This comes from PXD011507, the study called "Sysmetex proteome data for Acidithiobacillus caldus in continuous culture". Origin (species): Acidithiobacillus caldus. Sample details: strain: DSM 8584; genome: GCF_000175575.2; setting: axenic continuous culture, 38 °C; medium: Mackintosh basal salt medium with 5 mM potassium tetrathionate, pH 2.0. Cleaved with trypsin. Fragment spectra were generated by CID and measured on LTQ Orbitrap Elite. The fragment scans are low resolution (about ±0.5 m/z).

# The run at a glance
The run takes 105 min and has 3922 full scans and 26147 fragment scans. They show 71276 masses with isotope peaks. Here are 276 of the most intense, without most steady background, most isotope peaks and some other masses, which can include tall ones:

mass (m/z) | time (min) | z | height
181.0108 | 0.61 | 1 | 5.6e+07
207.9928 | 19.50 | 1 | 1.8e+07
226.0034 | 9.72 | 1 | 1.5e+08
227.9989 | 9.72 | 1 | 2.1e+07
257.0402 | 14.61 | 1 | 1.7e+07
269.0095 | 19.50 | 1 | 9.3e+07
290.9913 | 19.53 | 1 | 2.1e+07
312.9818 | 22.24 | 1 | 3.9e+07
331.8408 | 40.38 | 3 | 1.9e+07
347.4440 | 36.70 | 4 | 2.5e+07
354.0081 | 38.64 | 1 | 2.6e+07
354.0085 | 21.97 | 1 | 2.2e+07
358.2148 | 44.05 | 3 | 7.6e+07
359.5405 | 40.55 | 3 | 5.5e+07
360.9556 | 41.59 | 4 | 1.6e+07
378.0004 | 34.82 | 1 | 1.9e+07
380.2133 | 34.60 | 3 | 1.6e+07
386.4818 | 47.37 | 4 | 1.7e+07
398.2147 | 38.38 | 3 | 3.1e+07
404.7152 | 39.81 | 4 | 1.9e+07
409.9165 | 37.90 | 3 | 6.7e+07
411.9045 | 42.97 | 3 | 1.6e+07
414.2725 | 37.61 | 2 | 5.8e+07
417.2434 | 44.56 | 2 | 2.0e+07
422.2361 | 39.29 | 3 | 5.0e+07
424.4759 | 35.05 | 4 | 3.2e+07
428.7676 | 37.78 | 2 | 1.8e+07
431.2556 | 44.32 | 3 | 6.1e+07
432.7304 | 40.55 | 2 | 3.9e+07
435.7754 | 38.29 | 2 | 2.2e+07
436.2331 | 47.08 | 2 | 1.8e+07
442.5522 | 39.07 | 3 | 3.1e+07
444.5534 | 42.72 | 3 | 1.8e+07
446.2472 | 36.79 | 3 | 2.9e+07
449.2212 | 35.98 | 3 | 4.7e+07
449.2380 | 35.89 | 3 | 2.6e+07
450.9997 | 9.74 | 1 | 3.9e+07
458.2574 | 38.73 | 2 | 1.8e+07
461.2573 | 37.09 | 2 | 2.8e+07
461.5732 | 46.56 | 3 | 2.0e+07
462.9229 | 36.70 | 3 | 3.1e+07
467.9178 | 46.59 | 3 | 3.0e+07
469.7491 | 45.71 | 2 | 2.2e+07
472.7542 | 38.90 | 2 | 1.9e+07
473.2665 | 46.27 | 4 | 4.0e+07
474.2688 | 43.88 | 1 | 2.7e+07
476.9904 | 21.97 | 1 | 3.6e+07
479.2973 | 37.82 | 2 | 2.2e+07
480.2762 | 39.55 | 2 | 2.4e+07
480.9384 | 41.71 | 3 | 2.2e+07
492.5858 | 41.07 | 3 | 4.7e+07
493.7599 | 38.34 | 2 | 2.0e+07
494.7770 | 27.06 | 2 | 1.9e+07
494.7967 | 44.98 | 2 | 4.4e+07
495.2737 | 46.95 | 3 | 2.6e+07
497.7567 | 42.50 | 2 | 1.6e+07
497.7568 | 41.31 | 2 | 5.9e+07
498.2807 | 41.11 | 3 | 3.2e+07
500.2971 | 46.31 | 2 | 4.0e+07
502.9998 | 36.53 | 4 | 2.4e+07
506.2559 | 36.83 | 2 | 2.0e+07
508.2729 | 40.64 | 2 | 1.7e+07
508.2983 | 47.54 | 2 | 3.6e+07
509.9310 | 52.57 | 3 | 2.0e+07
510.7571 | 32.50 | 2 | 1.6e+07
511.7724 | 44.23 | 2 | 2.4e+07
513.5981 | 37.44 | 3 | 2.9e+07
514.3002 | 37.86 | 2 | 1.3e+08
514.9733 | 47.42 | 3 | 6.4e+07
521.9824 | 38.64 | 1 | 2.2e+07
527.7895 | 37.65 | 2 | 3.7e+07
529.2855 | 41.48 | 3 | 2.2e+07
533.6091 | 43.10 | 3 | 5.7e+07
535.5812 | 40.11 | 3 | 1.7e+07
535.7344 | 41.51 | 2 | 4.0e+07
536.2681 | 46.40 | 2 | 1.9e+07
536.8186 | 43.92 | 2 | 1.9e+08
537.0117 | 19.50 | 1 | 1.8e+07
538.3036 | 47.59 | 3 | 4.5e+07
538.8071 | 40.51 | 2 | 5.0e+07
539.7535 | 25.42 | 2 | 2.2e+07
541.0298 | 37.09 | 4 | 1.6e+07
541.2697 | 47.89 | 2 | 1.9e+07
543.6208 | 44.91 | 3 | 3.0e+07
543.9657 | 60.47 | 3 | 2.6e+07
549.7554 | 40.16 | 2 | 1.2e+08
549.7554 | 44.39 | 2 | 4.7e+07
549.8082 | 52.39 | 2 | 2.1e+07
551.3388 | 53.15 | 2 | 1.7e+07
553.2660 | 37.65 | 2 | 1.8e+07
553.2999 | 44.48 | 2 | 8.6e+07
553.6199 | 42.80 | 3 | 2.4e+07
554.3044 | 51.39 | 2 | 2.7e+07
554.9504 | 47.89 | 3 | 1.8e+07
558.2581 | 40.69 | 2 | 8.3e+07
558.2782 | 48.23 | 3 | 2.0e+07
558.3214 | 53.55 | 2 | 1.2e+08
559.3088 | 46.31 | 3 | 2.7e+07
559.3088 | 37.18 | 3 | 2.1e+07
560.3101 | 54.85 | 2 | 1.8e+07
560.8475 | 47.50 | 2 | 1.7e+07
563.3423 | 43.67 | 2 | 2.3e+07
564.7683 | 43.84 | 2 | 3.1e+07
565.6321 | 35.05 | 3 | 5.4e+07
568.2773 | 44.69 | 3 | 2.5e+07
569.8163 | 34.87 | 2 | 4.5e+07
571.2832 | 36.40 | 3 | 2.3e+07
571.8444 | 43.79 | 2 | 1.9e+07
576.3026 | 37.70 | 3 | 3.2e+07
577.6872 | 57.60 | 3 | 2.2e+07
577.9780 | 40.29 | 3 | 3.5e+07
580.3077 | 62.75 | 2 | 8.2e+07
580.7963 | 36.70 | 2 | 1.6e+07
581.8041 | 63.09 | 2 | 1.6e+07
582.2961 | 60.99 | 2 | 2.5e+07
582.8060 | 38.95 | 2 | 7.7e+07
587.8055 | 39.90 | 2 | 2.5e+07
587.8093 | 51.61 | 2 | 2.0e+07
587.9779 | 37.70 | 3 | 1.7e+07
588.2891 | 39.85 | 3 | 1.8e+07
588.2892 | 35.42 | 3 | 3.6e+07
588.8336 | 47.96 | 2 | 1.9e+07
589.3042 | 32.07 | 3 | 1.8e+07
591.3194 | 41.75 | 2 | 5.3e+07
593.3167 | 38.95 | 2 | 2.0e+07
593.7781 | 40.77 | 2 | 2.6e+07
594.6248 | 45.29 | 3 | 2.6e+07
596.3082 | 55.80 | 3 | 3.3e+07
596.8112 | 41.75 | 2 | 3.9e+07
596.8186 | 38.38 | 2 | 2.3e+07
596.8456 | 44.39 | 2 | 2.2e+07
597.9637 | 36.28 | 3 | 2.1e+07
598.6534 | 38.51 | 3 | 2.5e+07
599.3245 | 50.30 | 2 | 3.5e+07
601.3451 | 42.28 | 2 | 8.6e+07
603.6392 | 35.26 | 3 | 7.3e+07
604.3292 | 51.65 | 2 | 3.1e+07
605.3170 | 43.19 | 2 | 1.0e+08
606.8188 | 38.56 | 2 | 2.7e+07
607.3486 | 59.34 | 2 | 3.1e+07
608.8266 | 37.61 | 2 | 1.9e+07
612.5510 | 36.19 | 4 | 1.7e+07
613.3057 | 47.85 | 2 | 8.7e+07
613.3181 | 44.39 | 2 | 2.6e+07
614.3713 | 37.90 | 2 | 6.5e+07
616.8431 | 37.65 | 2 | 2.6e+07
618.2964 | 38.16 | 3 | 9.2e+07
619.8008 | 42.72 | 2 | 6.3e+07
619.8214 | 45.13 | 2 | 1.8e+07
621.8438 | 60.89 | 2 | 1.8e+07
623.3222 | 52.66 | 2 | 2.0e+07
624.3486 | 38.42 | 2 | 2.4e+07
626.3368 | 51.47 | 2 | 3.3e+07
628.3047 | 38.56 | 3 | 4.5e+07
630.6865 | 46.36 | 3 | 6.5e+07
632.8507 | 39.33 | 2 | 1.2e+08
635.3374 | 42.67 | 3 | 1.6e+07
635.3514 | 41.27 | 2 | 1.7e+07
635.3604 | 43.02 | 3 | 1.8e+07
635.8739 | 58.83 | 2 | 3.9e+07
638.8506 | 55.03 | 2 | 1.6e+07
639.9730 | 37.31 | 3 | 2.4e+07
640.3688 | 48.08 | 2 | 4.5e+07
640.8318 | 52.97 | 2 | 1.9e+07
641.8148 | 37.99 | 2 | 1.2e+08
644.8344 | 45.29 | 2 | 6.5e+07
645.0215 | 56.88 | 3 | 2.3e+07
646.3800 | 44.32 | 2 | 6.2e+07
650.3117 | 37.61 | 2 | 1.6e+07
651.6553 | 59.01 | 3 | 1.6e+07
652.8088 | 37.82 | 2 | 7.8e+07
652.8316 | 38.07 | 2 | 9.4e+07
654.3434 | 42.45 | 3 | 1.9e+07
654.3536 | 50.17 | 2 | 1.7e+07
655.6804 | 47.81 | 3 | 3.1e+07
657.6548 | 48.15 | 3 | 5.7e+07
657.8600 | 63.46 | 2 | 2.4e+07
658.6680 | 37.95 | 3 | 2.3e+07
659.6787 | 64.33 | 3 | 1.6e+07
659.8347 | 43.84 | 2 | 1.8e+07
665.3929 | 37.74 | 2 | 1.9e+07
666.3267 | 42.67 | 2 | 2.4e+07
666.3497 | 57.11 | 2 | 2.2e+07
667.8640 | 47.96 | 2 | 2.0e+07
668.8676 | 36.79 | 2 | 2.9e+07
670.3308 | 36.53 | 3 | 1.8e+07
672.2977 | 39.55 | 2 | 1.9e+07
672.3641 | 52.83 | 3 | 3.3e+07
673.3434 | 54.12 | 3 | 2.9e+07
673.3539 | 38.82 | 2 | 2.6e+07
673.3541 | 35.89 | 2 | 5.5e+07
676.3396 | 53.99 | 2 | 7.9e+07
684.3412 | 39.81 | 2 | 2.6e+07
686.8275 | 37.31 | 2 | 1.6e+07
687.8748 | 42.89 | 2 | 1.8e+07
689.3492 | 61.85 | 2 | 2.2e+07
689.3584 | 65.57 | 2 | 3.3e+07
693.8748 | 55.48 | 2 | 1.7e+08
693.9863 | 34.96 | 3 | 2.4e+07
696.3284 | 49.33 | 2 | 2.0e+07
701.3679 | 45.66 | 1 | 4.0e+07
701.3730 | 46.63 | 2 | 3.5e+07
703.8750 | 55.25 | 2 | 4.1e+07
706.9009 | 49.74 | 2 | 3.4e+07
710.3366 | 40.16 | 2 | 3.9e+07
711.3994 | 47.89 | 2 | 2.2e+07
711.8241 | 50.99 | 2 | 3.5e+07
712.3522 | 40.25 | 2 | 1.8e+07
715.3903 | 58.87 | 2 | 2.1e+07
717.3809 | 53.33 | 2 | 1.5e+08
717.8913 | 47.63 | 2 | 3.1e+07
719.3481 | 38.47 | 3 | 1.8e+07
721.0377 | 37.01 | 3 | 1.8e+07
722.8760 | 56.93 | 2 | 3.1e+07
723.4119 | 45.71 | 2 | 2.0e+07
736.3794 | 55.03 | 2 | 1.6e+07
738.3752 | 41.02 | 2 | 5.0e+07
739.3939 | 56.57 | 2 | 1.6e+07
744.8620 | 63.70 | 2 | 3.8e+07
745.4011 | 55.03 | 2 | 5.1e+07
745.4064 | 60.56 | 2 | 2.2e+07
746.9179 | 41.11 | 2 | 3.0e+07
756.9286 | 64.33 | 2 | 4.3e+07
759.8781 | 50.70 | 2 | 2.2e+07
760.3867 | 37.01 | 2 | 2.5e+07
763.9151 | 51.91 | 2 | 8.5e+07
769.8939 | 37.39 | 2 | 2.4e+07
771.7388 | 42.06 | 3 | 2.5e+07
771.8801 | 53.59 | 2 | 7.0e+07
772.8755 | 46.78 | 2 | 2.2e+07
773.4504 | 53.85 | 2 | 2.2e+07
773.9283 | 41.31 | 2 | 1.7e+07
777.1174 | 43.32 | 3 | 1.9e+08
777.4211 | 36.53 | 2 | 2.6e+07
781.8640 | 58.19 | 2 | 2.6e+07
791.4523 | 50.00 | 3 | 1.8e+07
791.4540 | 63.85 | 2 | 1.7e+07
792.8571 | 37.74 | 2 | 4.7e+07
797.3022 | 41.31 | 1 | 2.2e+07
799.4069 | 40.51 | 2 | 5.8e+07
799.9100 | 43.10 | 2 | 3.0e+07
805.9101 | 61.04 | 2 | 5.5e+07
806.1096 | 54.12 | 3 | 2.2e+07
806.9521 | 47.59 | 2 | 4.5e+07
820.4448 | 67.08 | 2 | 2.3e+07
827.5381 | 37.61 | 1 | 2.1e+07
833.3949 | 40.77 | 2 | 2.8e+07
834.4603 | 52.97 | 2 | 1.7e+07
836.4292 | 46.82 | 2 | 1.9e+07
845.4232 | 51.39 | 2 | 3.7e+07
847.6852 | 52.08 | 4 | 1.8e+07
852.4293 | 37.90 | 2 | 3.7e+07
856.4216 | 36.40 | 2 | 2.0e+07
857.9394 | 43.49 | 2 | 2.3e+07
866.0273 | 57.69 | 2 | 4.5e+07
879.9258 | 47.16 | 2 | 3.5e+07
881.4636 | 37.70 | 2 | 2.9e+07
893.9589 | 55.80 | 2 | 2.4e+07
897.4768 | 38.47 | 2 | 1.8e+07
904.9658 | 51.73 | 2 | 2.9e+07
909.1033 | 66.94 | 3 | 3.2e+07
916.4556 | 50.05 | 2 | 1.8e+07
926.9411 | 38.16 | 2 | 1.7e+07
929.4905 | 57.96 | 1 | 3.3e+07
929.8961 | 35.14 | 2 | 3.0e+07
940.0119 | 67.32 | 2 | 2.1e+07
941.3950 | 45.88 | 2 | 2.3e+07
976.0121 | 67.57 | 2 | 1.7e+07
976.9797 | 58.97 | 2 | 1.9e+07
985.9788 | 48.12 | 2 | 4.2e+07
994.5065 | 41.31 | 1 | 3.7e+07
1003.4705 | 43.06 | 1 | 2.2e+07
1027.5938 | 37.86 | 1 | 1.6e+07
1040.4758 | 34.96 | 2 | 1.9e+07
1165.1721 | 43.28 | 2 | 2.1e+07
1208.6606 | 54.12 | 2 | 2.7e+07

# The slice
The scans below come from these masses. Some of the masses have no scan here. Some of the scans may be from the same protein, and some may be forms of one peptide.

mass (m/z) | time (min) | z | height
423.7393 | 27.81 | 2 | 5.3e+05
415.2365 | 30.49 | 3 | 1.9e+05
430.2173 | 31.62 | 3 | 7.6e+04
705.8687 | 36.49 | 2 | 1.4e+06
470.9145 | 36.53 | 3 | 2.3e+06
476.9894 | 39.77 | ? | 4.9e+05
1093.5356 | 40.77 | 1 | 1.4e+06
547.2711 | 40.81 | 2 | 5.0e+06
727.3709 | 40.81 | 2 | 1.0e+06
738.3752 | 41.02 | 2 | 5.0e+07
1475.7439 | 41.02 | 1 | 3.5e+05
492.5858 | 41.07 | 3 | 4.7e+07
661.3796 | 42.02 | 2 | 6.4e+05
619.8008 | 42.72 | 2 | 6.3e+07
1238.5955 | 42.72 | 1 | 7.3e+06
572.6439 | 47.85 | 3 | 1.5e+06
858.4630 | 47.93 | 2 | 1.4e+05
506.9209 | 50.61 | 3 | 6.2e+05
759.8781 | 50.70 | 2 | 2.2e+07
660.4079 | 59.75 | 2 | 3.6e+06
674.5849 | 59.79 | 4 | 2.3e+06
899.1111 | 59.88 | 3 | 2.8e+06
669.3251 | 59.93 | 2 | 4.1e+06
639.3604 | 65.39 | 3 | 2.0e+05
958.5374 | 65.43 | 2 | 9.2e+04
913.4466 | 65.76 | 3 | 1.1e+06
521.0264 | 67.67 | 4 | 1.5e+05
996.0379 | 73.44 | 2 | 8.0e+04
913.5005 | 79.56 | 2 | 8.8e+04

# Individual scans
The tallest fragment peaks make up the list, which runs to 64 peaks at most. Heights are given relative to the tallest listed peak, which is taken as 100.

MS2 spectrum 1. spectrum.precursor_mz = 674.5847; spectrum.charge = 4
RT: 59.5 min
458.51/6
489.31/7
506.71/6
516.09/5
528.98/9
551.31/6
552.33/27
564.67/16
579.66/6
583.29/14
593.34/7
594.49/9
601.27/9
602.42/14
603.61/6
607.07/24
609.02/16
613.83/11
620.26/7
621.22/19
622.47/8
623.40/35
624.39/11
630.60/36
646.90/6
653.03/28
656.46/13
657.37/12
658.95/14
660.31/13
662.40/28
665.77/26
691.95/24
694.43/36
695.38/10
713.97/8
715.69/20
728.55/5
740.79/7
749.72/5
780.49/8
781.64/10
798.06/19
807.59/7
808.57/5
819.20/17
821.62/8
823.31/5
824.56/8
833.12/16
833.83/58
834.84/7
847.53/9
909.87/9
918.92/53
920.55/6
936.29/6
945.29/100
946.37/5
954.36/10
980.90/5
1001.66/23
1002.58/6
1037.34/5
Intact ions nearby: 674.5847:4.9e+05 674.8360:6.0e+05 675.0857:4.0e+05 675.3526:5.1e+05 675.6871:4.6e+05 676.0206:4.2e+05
Assignment: LKPADFDGDAADLKTGSDALAAFEEK
ID confidence: confident, 99%
From: Glycine cleavage system H protein (gcvH, A0A1E7YQA6)
Fragment matches: b19++ (945.29), y16++ (833.83), y6 (694.43), b19+++ (630.60), y5 (623.40), y4 (552.33), b13++ (665.77), b20++ (1001.66), y15++ (798.06), b12++ (609.02), y5 isotope (624.39), y6 isotope (695.38), b18++ (909.87), y7 (807.59), b11++ (551.31), b21++ (1037.34)

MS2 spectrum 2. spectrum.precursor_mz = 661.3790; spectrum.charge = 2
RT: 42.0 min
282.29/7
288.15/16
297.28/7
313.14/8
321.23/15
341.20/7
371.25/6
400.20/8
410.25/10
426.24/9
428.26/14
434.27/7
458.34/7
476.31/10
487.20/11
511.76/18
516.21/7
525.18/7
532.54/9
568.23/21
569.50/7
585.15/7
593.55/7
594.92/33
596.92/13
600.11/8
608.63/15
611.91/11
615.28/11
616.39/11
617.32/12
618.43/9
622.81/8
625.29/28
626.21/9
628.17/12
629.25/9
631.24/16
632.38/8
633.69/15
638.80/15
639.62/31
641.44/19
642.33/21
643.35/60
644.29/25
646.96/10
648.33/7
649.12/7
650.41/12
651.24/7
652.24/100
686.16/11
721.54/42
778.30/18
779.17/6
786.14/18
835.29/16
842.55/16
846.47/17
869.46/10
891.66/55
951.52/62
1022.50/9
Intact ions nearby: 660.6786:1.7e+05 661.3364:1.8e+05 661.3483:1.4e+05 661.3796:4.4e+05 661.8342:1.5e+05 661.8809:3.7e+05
Assignment: VSIAPDTLHLQK
ID confidence: leaning, 70%
From: Thiol:disulfide interchange protein (BAE27_05860, A0A1E7YNF2), if the peptide is right
Fragment matches: parent-H2O++ (652.24), y8 (951.52), y9++ (511.76), y11++ (611.91), y8++ (476.31), y9 (1022.50), b3-H2O (282.29), y4 (525.18)

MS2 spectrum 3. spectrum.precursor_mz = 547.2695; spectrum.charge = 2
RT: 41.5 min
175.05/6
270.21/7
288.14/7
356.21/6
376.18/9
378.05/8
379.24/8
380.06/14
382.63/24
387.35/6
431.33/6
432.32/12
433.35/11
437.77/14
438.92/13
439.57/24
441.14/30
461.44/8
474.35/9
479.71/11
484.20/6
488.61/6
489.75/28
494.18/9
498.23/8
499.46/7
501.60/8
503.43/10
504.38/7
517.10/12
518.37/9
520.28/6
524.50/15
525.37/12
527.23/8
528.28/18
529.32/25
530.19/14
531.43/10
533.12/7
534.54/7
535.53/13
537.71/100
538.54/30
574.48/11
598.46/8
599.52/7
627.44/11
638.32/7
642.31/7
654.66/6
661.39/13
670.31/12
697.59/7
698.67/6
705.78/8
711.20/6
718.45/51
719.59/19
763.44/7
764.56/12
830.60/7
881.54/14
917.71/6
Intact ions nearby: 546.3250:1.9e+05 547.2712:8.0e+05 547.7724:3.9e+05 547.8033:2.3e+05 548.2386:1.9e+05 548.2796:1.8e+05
Assignment: DPYGSGWIAK
ID confidence: confident, 99%
From: Glycine cleavage system H protein (gcvH, A0A1E7YQA6)
Fragment matches: y7 (718.45), y9++ (489.75), y7 isotope (719.59), y8 (881.54), y6 (661.39), y5 (574.48), b3 (376.18), b7 (763.44), b5 (520.28)

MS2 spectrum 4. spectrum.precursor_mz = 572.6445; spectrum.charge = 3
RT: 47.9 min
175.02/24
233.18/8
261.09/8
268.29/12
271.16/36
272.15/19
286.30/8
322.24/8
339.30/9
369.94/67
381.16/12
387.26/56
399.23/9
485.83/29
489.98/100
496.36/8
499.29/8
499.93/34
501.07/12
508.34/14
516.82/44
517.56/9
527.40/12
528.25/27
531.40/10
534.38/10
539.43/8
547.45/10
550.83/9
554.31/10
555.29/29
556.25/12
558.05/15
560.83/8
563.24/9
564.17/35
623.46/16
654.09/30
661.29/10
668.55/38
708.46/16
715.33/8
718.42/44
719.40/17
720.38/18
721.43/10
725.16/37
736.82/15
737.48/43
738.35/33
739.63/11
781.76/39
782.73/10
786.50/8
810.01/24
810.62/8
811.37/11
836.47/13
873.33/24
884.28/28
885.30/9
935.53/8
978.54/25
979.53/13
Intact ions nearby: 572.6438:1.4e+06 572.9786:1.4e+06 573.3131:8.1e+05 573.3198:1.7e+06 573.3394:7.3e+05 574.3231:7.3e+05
Compared with scan 3, this peptide measures about 622.39 Da heavier. Recurring here: that scan's y6, y7 and y9++.
Assignment: PGLINKDPYGSGWIAK
ID confidence: confident, 99%
From: Glycine cleavage system H protein (gcvH, A0A1E7YQA6)
Fragment matches: y9++ (489.98), b7++ (369.94), y7 (718.42), y14++ (781.76), y12++ (668.55), y13++ (725.16), b9++ (499.93), b10++ (528.25), y9 (978.54), y15++ (810.01), b7-H2O (720.38), y7 isotope (719.40), b6 (623.46), y9 isotope (979.53), b4 (381.16), b3 (268.29), b7-H2O isotope (721.43), y10++ (547.45), y6 (661.29), y4-H2O (499.29), y6-H2O++ (322.24)

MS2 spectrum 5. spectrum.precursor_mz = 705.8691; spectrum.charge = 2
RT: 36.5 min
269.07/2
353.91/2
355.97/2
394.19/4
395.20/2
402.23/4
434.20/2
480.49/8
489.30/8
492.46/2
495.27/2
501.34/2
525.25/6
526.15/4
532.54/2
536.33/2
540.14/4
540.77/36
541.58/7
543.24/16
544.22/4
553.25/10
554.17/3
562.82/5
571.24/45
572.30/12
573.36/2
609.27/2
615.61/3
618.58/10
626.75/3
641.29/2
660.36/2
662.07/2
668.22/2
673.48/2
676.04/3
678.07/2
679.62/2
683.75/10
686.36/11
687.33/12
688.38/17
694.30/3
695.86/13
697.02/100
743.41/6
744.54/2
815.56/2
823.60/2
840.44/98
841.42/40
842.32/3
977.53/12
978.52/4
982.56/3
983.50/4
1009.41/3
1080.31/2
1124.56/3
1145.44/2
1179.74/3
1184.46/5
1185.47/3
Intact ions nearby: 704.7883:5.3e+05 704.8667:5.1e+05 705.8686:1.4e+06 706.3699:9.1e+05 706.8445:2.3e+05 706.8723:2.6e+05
Assignment: GTQFHPGANVGIGR
ID confidence: confident, 99%
From: Large ribosomal subunit protein bL27 (rpmA, A0A1E7YK50)
Fragment matches: parent-H2O++ (697.02), y9 (840.44), b5 (571.24), y9 isotope (841.42), a5 (543.24), b5 isotope (572.30), y10 (977.53), y7 (686.36), b5-H2O (553.25), y10++ (489.30), y8 (743.41), y11++ (562.82), y10 isotope (978.52), y4 (402.23), b10 (1009.41), y11 (1124.56), b4 (434.20), b6 (668.22), y5 (501.34), b3-H2O (269.07), y8 isotope (744.54)

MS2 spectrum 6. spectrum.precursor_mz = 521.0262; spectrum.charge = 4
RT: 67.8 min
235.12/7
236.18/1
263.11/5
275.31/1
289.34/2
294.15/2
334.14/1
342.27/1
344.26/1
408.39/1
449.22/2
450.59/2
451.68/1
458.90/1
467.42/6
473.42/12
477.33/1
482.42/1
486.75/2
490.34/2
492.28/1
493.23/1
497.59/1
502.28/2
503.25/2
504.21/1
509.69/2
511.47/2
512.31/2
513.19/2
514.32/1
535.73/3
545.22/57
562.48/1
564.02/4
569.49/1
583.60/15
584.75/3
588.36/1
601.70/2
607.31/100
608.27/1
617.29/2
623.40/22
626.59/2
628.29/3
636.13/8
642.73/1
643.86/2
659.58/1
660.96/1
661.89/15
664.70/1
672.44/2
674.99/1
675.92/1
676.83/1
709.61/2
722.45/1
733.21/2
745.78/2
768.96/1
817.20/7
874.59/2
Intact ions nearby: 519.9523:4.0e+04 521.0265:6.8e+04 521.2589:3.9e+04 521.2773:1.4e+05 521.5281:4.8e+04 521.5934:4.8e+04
Assignment: VYADPADLLAHIDEIGGRR
ID confidence: fairly confident, 90%
From: HAD family hydrolase (BAE27_00630, A0A1E7YR52)
Fragment matches: y17+++ (607.31), y15+++ (545.22), y16+++ or b11++ (583.60), a2 (235.12), y15++ (817.20), b2 (263.11), y13++ (733.21)

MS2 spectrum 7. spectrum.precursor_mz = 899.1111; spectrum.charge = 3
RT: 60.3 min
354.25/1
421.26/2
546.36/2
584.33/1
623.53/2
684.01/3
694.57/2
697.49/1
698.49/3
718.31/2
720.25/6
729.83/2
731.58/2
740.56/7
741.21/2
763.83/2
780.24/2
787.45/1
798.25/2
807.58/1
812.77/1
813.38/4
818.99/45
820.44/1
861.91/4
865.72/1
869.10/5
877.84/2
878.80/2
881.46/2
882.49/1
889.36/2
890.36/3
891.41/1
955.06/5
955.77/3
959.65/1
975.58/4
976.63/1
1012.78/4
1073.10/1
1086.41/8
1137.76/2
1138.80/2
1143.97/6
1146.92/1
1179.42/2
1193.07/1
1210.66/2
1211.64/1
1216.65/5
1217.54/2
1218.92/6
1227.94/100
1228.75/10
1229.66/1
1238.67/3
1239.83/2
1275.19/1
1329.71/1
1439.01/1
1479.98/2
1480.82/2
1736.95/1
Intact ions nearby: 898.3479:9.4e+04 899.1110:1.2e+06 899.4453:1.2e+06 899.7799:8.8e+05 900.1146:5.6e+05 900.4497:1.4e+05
Assignment: LKPADFDGDAADLKTGSDALAAFEEK
ID confidence: confident, 99%
From: Glycine cleavage system H protein (gcvH, A0A1E7YQA6)
Fragment matches: y24++ (1227.94), y24+++ (818.99), y21++ (1086.41), y14++ (740.56), y22++ (1143.97), b12 (1216.65), y17++ (869.10), y19++ (955.06), y9-H2O (975.58), y20++ (1012.78), y12 (1238.67), y13++ (684.01), b12 isotope (1217.54), b15++ (780.24), y12 isotope (1239.83), y9-H2O isotope (976.63)

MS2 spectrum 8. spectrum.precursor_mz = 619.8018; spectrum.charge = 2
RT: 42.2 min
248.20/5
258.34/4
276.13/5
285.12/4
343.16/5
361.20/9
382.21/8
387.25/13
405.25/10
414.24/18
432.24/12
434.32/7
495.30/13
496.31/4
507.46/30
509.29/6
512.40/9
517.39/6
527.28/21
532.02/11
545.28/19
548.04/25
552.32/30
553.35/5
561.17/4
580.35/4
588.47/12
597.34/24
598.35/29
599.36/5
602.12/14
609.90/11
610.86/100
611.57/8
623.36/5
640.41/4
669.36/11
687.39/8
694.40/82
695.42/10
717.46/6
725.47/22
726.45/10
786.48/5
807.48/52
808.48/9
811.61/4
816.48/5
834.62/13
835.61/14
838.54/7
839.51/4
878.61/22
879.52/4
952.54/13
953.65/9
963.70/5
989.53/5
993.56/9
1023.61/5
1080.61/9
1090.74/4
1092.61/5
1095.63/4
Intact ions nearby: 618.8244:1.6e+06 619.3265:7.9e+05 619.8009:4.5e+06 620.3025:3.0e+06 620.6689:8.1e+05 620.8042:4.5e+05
Relative to scan 1, this peptide measures about 1456.72 Da lighter. The peaks in common include scan 1's y4, y5, y6 and y7.
Assignment: TGSDALAAFEEK
ID confidence: confident, 99%
From: Glycine cleavage system H protein (gcvH, A0A1E7YQA6)
Fragment matches: parent-H2O++ (610.86), y6 (694.40), y7 (807.48), y4 (552.32), b7-H2O (598.35), y8 (878.61), b6-H2O (527.28), b6 (545.28), b5-H2O (414.24), y3-H2O (387.25), b5 (432.24), b8-H2O (669.36), y6 isotope (695.42), y3 (405.25), y10 (1080.61), b4 (361.20), y9 (993.56), y7 isotope (808.48), b8 (687.39), a6 (517.39), y5 (623.36), b9-H2O (816.48), b4-H2O (343.16), b11 (1092.61), y2 (276.13), y4 isotope (553.35), y8 isotope (879.52)

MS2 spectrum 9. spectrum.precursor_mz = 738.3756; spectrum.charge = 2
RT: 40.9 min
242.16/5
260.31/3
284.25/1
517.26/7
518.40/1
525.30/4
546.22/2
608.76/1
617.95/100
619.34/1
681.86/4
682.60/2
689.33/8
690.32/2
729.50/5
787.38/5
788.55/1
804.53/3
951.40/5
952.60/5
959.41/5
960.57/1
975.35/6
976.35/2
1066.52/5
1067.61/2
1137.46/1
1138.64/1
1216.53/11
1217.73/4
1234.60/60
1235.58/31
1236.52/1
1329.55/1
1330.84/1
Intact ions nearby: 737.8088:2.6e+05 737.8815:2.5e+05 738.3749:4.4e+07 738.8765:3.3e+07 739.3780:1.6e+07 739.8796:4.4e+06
Assignment: LKPADFDGDAADLK
ID confidence: confident, 99%
From: Glycine cleavage system H protein (gcvH, A0A1E7YQA6)
Fragment matches: y12++ (617.95), y12 (1234.60), y12 isotope (1235.58), b12 (1216.53), y7 (689.33), y5 (517.26), y9 (951.40), y10 (1066.52), parent-H2O++ (729.50), b9 (959.41), b12 isotope (1217.73), b5 (525.30), y13++ (681.86), y2 (260.31), y8 (804.53), y7 isotope (690.32), y10 isotope (1067.61), b9 isotope (960.57), y5 isotope (518.40)

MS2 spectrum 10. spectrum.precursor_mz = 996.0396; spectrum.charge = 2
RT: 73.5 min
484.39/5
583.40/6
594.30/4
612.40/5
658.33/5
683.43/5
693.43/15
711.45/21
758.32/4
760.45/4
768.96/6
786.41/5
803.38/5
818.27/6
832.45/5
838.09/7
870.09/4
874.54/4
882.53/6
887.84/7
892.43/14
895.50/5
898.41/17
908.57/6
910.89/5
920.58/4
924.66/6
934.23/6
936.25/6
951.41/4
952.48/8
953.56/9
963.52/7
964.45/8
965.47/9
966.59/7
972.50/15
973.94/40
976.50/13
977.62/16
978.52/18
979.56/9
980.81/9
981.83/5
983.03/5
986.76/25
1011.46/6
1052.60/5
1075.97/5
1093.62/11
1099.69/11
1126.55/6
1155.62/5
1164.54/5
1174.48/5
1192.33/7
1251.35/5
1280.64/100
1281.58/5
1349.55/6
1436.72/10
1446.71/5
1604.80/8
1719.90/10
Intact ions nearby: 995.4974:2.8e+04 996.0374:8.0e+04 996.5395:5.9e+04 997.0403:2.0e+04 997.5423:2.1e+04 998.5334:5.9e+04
Assignment: TLIVQGVPGDLPDWIDPR
ID confidence: confident, 99%
From: ABC-three component systems C-terminal domain-containing protein (BAE27_02085, A0A1E7YQZ1)
Fragment matches: y11 (1280.64), parent-H2O++ (986.76), b7 (711.45), y7 (898.41), b7-H2O (693.43), b11 (1093.62), b16 (1719.90), y13 (1436.72), b15 (1604.80), b10-NH3 (963.52), y8 (1011.46), y9 (1126.55), y15++ (832.45), b6 (612.40), a7 (683.43), y11 isotope (1281.58), b6-H2O (594.30)

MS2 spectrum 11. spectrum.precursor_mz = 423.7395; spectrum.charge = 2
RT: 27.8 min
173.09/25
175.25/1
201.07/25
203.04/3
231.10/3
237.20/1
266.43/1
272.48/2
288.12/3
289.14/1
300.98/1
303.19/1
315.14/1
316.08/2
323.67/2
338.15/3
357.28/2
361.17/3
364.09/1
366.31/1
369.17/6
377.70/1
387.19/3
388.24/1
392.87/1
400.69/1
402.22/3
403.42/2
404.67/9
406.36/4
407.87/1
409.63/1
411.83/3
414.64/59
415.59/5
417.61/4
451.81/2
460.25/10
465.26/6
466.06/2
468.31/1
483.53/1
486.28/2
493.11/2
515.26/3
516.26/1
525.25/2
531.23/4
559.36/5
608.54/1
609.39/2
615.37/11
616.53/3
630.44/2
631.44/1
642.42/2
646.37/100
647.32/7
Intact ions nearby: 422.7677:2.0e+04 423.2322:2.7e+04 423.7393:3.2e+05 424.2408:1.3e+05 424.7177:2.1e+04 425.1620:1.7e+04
Assignment: TVSVVRAD
ID confidence: confident, 99%
From: Large ribosomal subunit protein bL27 (rpmA, A0A1E7YK50)
Fragment matches: y6 (646.37), parent-H2O++ (414.64), a2 (173.09), b2 (201.07), y4 (460.25), y6 isotope (647.32), b4-H2O (369.17), y5 (559.36), b4 (387.19), y3 (361.17), b3 (288.12), b6 (642.42)

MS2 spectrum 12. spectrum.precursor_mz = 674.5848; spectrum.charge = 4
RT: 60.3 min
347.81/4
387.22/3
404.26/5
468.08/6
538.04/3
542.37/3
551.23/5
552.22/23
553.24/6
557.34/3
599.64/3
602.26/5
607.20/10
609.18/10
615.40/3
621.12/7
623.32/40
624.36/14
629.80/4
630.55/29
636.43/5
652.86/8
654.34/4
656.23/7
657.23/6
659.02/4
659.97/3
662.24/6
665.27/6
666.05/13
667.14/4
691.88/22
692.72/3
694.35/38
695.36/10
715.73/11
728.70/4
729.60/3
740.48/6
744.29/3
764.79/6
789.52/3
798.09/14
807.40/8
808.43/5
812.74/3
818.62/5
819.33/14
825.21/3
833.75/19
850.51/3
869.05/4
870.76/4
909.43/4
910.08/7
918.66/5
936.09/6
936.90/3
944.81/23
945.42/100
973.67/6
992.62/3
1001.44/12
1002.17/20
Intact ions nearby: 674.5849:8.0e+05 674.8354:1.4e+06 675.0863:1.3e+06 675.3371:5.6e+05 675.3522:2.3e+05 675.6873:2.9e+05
Same precursor as scan 1. Recurring here: scan 1's b19+++, b20++, y4, y5, y6, y7, y15++ and y16++.
Assignment: LKPADFDGDAADLKTGSDALAAFEEK
ID confidence: confident, 99%
From: Glycine cleavage system H protein (gcvH, A0A1E7YQA6)
Fragment matches: b19++ (945.42), y5 (623.32), y6 (694.35), b19+++ (630.55), y4 (552.22), b21+++ (691.88), y16++ (833.75), y15++ (798.09), y5 isotope (624.36), b20++ (1001.44), b22+++ (715.73), y6 isotope (695.36), b12++ (609.18), y7 (807.40), y14++ (740.48), y4 isotope (553.24), y17++ (869.05), y3-H2O (387.22)

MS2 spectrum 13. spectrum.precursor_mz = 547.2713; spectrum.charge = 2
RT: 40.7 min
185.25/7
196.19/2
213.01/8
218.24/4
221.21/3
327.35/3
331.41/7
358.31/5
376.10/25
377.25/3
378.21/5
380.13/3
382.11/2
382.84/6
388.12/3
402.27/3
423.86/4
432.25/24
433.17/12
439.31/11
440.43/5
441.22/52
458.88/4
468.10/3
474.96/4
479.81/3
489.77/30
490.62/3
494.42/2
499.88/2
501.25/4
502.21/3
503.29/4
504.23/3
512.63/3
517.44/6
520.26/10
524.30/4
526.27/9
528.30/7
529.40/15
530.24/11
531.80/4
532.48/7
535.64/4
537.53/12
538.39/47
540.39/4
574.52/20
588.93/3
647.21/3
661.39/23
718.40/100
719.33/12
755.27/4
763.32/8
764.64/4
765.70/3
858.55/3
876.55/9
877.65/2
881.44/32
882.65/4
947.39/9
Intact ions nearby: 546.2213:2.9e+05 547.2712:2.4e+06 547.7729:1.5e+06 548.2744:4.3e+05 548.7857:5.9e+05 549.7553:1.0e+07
The same precursor as scan 3. The peaks in common include scan 3's b3, b5, b7, y5, y6, y7, y8 and y9++.
Assignment: DPYGSGWIAK
ID confidence: confident, 99%
From: Glycine cleavage system H protein (gcvH, A0A1E7YQA6)
Fragment matches: y7 (718.40), y8++ (441.22), parent-H2O++ (538.39), y8 (881.44), y9++ (489.77), b3 (376.10), y8-H2O++ (432.25), y6 (661.39), y5 (574.52), b4 (433.17), y7 isotope (719.33), b5 (520.26), b9 (947.39), b7 (763.32), b2 (213.01), y4 (517.44), y2 (218.24), b3 isotope (377.25)

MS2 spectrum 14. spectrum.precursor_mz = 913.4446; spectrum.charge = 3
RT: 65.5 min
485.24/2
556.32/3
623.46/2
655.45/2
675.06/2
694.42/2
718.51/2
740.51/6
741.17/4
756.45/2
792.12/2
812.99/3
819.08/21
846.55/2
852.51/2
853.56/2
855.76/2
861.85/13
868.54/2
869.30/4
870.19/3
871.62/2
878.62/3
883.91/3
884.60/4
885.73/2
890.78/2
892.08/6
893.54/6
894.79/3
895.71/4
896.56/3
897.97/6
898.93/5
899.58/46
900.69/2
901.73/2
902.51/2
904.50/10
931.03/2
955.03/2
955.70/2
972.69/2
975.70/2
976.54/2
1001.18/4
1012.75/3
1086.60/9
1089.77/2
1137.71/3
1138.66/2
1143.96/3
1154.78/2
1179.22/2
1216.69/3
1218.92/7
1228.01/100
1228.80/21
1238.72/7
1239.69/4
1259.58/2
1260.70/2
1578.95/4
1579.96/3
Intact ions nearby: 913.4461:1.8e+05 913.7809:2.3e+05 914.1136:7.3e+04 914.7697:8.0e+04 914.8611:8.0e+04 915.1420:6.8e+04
Assignment: [+43.0058]-LKPADFDGDAADLKTGSDALAAFEEK
ID confidence: tentative, 40%
From: Glycine cleavage system H protein (gcvH, A0A1E7YQA6), if the peptide is right
Fragment matches: y24++ (1228.01), y24+++ (819.08), y25+++ (861.85), y12 (1238.72), y14++ (740.51), y17++ (869.30), y12 isotope (1239.69), y11 (1137.71), y8 (878.62), y20++ (1012.75), y22++ (1143.96), y6 (694.42), b12 (1259.58), y19++ (955.03), b12 isotope (1260.70), y11 isotope (1138.66)

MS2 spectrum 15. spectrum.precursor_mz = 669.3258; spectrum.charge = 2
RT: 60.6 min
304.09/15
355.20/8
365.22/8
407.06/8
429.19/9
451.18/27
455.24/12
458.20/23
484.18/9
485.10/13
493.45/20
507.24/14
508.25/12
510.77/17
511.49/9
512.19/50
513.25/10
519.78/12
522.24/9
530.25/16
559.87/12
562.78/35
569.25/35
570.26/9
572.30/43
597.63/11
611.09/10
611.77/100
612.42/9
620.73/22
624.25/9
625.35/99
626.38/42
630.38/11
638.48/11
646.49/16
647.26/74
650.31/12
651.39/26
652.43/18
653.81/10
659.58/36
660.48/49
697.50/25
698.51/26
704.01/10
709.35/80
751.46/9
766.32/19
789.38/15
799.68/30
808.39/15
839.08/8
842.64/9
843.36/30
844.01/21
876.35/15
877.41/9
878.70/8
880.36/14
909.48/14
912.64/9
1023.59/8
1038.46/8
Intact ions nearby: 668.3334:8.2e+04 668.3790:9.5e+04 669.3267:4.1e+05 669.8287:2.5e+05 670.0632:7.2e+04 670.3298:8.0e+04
Assignment: not identified

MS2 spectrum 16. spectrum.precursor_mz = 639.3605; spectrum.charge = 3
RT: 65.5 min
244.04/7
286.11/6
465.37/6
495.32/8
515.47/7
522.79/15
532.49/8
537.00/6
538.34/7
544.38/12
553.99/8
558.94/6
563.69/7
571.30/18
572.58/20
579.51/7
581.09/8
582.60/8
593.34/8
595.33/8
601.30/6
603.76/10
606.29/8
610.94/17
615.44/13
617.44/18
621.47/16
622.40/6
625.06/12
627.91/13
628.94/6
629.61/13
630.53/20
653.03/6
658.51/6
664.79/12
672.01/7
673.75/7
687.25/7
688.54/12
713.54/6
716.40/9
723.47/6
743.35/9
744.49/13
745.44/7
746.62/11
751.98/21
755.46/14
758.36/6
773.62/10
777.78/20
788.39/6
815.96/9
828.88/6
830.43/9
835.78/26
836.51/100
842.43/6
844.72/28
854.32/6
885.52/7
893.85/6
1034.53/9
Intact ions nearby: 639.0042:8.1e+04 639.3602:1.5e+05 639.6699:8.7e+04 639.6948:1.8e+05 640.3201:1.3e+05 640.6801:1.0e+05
Assignment: QELGLAVVHDVIAPDLAR
ID confidence: fairly confident, 95%
From: Transcriptional regulator-like protein (Q0PL52)
Fragment matches: y5 (571.30), b10-H2O++ (522.79), y7 (755.46), y13++ (688.54), y11++ (603.76), y15++ (773.62), y16++ (830.43), y10++ or y16+++ (553.99), b6-NH3 (595.33), y12++ (653.03)

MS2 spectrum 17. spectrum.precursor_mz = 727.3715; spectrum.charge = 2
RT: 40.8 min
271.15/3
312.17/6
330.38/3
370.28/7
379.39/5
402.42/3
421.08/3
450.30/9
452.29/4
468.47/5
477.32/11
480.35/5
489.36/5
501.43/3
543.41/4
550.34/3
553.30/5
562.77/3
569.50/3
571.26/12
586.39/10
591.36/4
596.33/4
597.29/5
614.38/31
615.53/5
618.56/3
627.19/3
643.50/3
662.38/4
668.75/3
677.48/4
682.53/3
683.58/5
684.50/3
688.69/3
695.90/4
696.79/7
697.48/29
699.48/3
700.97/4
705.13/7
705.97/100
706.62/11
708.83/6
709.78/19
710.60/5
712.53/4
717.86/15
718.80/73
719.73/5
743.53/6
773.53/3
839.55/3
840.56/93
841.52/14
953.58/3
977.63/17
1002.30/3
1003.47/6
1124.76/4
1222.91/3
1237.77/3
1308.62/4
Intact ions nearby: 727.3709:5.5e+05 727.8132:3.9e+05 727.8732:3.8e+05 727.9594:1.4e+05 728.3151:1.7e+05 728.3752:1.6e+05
Relative to scan 5, this peptide measures about 43.00 Da heavier. The peaks in common include that scan's y4, y5, y8, y9, y10, y10++ and y11. Moved by the same mass: that scan's b4 to 477.32, b5 to 614.38.
Assignment: [+43.0058]-GTQFHPGANVGIGR
ID confidence: fairly confident, 85%
From: Large ribosomal subunit protein bL27 (rpmA, A0A1E7YK50)
Fragment matches: y9 (840.56), parent-H2O++ (718.80), b5 (614.38), y10 (977.63), y9 isotope (841.52), b4 (477.32), a5 (586.39), y8 (743.53), b3-H2O (312.17), b5-NH3 (597.29), y10++ (489.36), b5-H2O (596.33), y11 (1124.76), y13++ (677.48), y5 (501.43), b8 (839.55), y4 (402.42), b3 (330.38), b9 (953.58)

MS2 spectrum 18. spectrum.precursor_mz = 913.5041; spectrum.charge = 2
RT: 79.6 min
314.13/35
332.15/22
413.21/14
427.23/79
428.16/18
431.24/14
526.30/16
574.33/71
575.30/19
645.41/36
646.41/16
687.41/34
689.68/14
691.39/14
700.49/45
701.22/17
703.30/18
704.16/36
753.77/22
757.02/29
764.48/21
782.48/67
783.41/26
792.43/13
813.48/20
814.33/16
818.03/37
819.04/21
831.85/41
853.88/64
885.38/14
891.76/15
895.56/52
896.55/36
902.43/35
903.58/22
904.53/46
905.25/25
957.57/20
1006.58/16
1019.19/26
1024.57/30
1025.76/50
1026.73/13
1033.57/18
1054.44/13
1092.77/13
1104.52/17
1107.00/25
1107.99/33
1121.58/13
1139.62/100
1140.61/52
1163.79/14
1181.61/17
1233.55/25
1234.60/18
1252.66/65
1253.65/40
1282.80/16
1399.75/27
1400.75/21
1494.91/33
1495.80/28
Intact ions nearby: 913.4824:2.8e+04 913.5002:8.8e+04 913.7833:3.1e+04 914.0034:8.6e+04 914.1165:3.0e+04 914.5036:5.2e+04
Assignment: no peptide assigned

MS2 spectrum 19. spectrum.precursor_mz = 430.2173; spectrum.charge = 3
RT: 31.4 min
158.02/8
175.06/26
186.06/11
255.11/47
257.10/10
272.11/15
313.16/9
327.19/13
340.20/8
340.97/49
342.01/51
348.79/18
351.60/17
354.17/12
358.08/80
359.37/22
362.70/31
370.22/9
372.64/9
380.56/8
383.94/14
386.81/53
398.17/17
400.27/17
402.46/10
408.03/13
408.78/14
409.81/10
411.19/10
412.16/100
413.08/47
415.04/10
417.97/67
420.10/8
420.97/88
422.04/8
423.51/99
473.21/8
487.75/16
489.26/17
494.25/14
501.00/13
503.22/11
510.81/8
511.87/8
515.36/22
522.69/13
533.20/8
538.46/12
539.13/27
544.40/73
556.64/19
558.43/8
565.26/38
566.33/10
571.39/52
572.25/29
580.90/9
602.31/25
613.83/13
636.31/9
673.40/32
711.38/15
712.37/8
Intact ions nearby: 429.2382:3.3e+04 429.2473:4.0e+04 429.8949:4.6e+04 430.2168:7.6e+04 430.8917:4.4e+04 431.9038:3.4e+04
Assignment: MNRNHAAAFTR
ID confidence: fairly confident, 95%
From: HAD family hydrolase (BAE27_00630, A0A1E7YR52)
Fragment matches: y5 (565.26), b6++ (362.70), y1 (175.06), b7++ (398.17), y4 (494.25), b5++ (327.19), y5 isotope (566.33), y6 (636.31), y10-H2O+++ (380.56)

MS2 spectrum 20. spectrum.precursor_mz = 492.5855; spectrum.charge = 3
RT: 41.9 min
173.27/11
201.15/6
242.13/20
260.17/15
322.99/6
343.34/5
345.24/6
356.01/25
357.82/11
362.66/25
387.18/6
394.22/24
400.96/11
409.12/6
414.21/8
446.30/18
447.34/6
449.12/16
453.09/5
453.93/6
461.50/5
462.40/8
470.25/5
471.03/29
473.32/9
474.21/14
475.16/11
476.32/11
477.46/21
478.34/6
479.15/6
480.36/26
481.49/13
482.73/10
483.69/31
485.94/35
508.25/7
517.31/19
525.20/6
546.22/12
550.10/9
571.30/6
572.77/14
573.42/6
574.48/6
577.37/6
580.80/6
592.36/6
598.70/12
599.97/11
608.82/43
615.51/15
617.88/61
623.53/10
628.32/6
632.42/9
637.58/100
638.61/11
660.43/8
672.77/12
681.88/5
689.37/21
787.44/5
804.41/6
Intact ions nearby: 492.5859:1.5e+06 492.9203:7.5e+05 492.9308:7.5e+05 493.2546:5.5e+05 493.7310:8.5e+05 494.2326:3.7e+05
Same neutral mass as scan 9, in a different charge state. The peaks in common include that scan's y2, y5, y7, y8, y12++ and y13++.
Assignment: LKPADFDGDAADLK
ID confidence: confident, 99%
From: Glycine cleavage system H protein (gcvH, A0A1E7YQA6)
Fragment matches: y12++ (617.88), b12++ (608.82), b9++ (480.36), y7 (689.37), b2 or y2-H2O (242.13), y5 (517.31), y4 (446.30), y2 (260.17), b12-H2O++ (599.97), y6 (632.42), b5-NH3 (508.25), y8 (804.41), y4 isotope (447.34), y7++ (345.24), b7 (787.44), y13++ (681.88)

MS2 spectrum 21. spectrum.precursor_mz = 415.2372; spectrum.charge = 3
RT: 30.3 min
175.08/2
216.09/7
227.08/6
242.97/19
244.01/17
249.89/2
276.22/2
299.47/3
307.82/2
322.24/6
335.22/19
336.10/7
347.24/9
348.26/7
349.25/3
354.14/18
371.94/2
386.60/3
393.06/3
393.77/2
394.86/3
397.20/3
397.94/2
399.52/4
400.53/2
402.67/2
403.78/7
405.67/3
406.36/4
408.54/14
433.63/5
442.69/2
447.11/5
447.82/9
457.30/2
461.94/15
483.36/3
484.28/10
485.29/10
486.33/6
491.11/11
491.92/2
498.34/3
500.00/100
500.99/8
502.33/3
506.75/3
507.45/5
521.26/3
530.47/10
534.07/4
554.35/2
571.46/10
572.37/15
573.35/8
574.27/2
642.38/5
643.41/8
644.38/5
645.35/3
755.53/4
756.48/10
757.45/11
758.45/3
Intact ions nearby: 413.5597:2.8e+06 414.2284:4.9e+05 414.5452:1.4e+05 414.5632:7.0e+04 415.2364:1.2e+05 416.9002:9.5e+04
Assignment: no peptide assigned

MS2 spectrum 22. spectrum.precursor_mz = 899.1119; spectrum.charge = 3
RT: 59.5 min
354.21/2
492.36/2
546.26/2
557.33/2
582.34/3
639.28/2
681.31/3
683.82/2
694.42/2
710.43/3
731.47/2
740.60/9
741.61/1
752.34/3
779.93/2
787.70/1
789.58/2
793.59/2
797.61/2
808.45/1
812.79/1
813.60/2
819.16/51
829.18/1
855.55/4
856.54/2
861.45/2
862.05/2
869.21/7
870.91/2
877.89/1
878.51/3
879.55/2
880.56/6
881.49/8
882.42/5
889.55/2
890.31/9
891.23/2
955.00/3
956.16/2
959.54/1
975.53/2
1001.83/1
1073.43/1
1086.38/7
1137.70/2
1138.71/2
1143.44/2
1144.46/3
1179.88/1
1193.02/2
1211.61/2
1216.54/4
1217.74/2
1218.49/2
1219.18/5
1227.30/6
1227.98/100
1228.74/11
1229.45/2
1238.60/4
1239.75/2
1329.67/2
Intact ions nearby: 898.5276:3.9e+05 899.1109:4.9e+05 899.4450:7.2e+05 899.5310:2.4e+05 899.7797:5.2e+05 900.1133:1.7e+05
The same precursor as scan 7. The peaks in common include scan 7's b12, y12, y14++, y17++, y19++, y24++ and y24+++.
Assignment: LKPADFDGDAADLKTGSDALAAFEEK
ID confidence: confident, 99%
From: Glycine cleavage system H protein (gcvH, A0A1E7YQA6)
Fragment matches: y24++ (1227.98), y24+++ (819.16), y14++ (740.60), y17++ (869.21), y12 (1238.60), b12 (1216.54), y8 (878.51), y19++ (955.00), y12 isotope (1239.75), y6 (694.42), y14-H2O++ (731.47), y8 isotope (879.55)

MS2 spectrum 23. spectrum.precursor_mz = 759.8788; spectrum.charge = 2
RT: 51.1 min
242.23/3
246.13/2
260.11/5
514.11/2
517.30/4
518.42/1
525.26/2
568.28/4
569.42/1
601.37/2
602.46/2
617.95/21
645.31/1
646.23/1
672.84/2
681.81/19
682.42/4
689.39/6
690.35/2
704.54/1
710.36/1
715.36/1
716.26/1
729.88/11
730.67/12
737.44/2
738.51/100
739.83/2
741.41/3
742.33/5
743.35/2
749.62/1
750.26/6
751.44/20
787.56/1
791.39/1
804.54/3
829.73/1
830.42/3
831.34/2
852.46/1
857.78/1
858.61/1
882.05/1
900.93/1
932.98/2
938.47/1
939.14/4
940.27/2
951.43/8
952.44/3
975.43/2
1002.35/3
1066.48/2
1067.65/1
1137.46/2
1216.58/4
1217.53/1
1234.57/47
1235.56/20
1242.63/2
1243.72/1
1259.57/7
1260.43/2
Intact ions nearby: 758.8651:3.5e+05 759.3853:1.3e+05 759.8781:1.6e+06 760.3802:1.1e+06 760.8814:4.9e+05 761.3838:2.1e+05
Relative to scan 9, the neutral mass is about 43.01 Da heavier. The peaks in common include scan 9's y2, y5, y7, y9, y12, y12++ and y13++. Moved by the same mass: that scan's b5 to 568.28, b9 to 1002.35, b12 to 1259.57.
Assignment: [+43.0058]-LKPADFDGDAADLK
ID confidence: fairly confident, 90%
From: Glycine cleavage system H protein (gcvH, A0A1E7YQA6)
Fragment matches: y12 (1234.57), y12++ (617.95), y12 isotope (1235.56), y13++ (681.81), y9 (951.43), b12 (1259.57), y7 (689.39), y2 (260.11), y5 (517.30), y12-H2O (1216.58), b5 (568.28), y2-H2O (242.23), y9 isotope (952.44), b9 (1002.35), b7 (830.42), y13-H2O++ (672.84), b12 isotope (1260.43), y7 isotope (690.35), y5 isotope (518.42), b5 isotope (569.42)

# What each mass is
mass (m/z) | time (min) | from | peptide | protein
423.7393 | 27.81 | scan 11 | TVSVVRAD | rpmA
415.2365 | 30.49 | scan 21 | no label | -
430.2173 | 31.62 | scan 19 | MNRNHAAAFTR | HAD family hydrolase (A0A1E7YR52)
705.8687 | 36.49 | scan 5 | GTQFHPGANVGIGR | rpmA
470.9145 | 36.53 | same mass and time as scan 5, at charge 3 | GTQFHPGANVGIGR | rpmA
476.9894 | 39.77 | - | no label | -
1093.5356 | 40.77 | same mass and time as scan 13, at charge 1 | DPYGSGWIAK | gcvH
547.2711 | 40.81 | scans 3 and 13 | DPYGSGWIAK | gcvH
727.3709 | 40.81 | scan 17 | [+43.0058]-GTQFHPGANVGIGR | rpmA
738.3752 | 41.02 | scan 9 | LKPADFDGDAADLK | gcvH
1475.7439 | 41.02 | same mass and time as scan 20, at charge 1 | LKPADFDGDAADLK | gcvH
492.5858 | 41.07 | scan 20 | LKPADFDGDAADLK | gcvH
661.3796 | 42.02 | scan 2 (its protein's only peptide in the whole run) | VSIAPDTLHLQK (uncertain) | Thiol:disulfide interchange protein (A0A1E7YNF2), if the peptide is right (rests on one peptide)
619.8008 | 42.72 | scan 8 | TGSDALAAFEEK | gcvH
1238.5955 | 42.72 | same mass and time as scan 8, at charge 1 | TGSDALAAFEEK | gcvH
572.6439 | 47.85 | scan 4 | PGLINKDPYGSGWIAK | gcvH
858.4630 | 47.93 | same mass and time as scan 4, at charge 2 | PGLINKDPYGSGWIAK | gcvH
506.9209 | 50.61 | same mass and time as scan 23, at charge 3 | [+43.0058]-LKPADFDGDAADLK | gcvH
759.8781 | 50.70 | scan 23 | [+43.0058]-LKPADFDGDAADLK | gcvH
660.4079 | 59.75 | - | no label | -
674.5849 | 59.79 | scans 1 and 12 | LKPADFDGDAADLKTGSDALAAFEEK | gcvH
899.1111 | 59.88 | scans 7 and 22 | LKPADFDGDAADLKTGSDALAAFEEK | gcvH
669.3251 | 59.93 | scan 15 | no label | -
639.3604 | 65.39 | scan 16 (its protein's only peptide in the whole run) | QELGLAVVHDVIAPDLAR | Transcriptional regulator-like protein (Q0PL52) (rests on one peptide)
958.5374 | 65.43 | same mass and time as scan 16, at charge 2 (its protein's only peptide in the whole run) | QELGLAVVHDVIAPDLAR | Transcriptional regulator-like protein (Q0PL52) (rests on one peptide)
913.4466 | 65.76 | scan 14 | [+43.0058]-LKPADFDGDAADLKTGSDALAAFEEK (only a guess) | gcvH, if the peptide is right
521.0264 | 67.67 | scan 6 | VYADPADLLAHIDEIGGRR | HAD family hydrolase (A0A1E7YR52)
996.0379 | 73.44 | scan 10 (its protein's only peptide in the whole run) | TLIVQGVPGDLPDWIDPR | ABC-three component systems C-terminal domain-containing protein (A0A1E7YQZ1) (rests on one peptide)
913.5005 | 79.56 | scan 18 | no label | -

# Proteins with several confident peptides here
- Scans 1, 3, 4, 7, 8, 9, 12, 13, 20, 22 and 23: 5 peptides of Glycine cleavage system H protein (gcvH, A0A1E7YQA6). These scans cover residues 82-123 of its 132 residues. Scan 14 may belong here too.
- Scans 5, 11 and 17: 2 peptides of Large ribosomal subunit protein bL27 (rpmA, A0A1E7YK50). These scans cover residues 42-55 and 79-86 of its 86 residues.
- Scans 6 and 19: 2 peptides of HAD family hydrolase (BAE27_00630, A0A1E7YR52). These scans cover residues 72-82 and 205-223 of its 223 residues.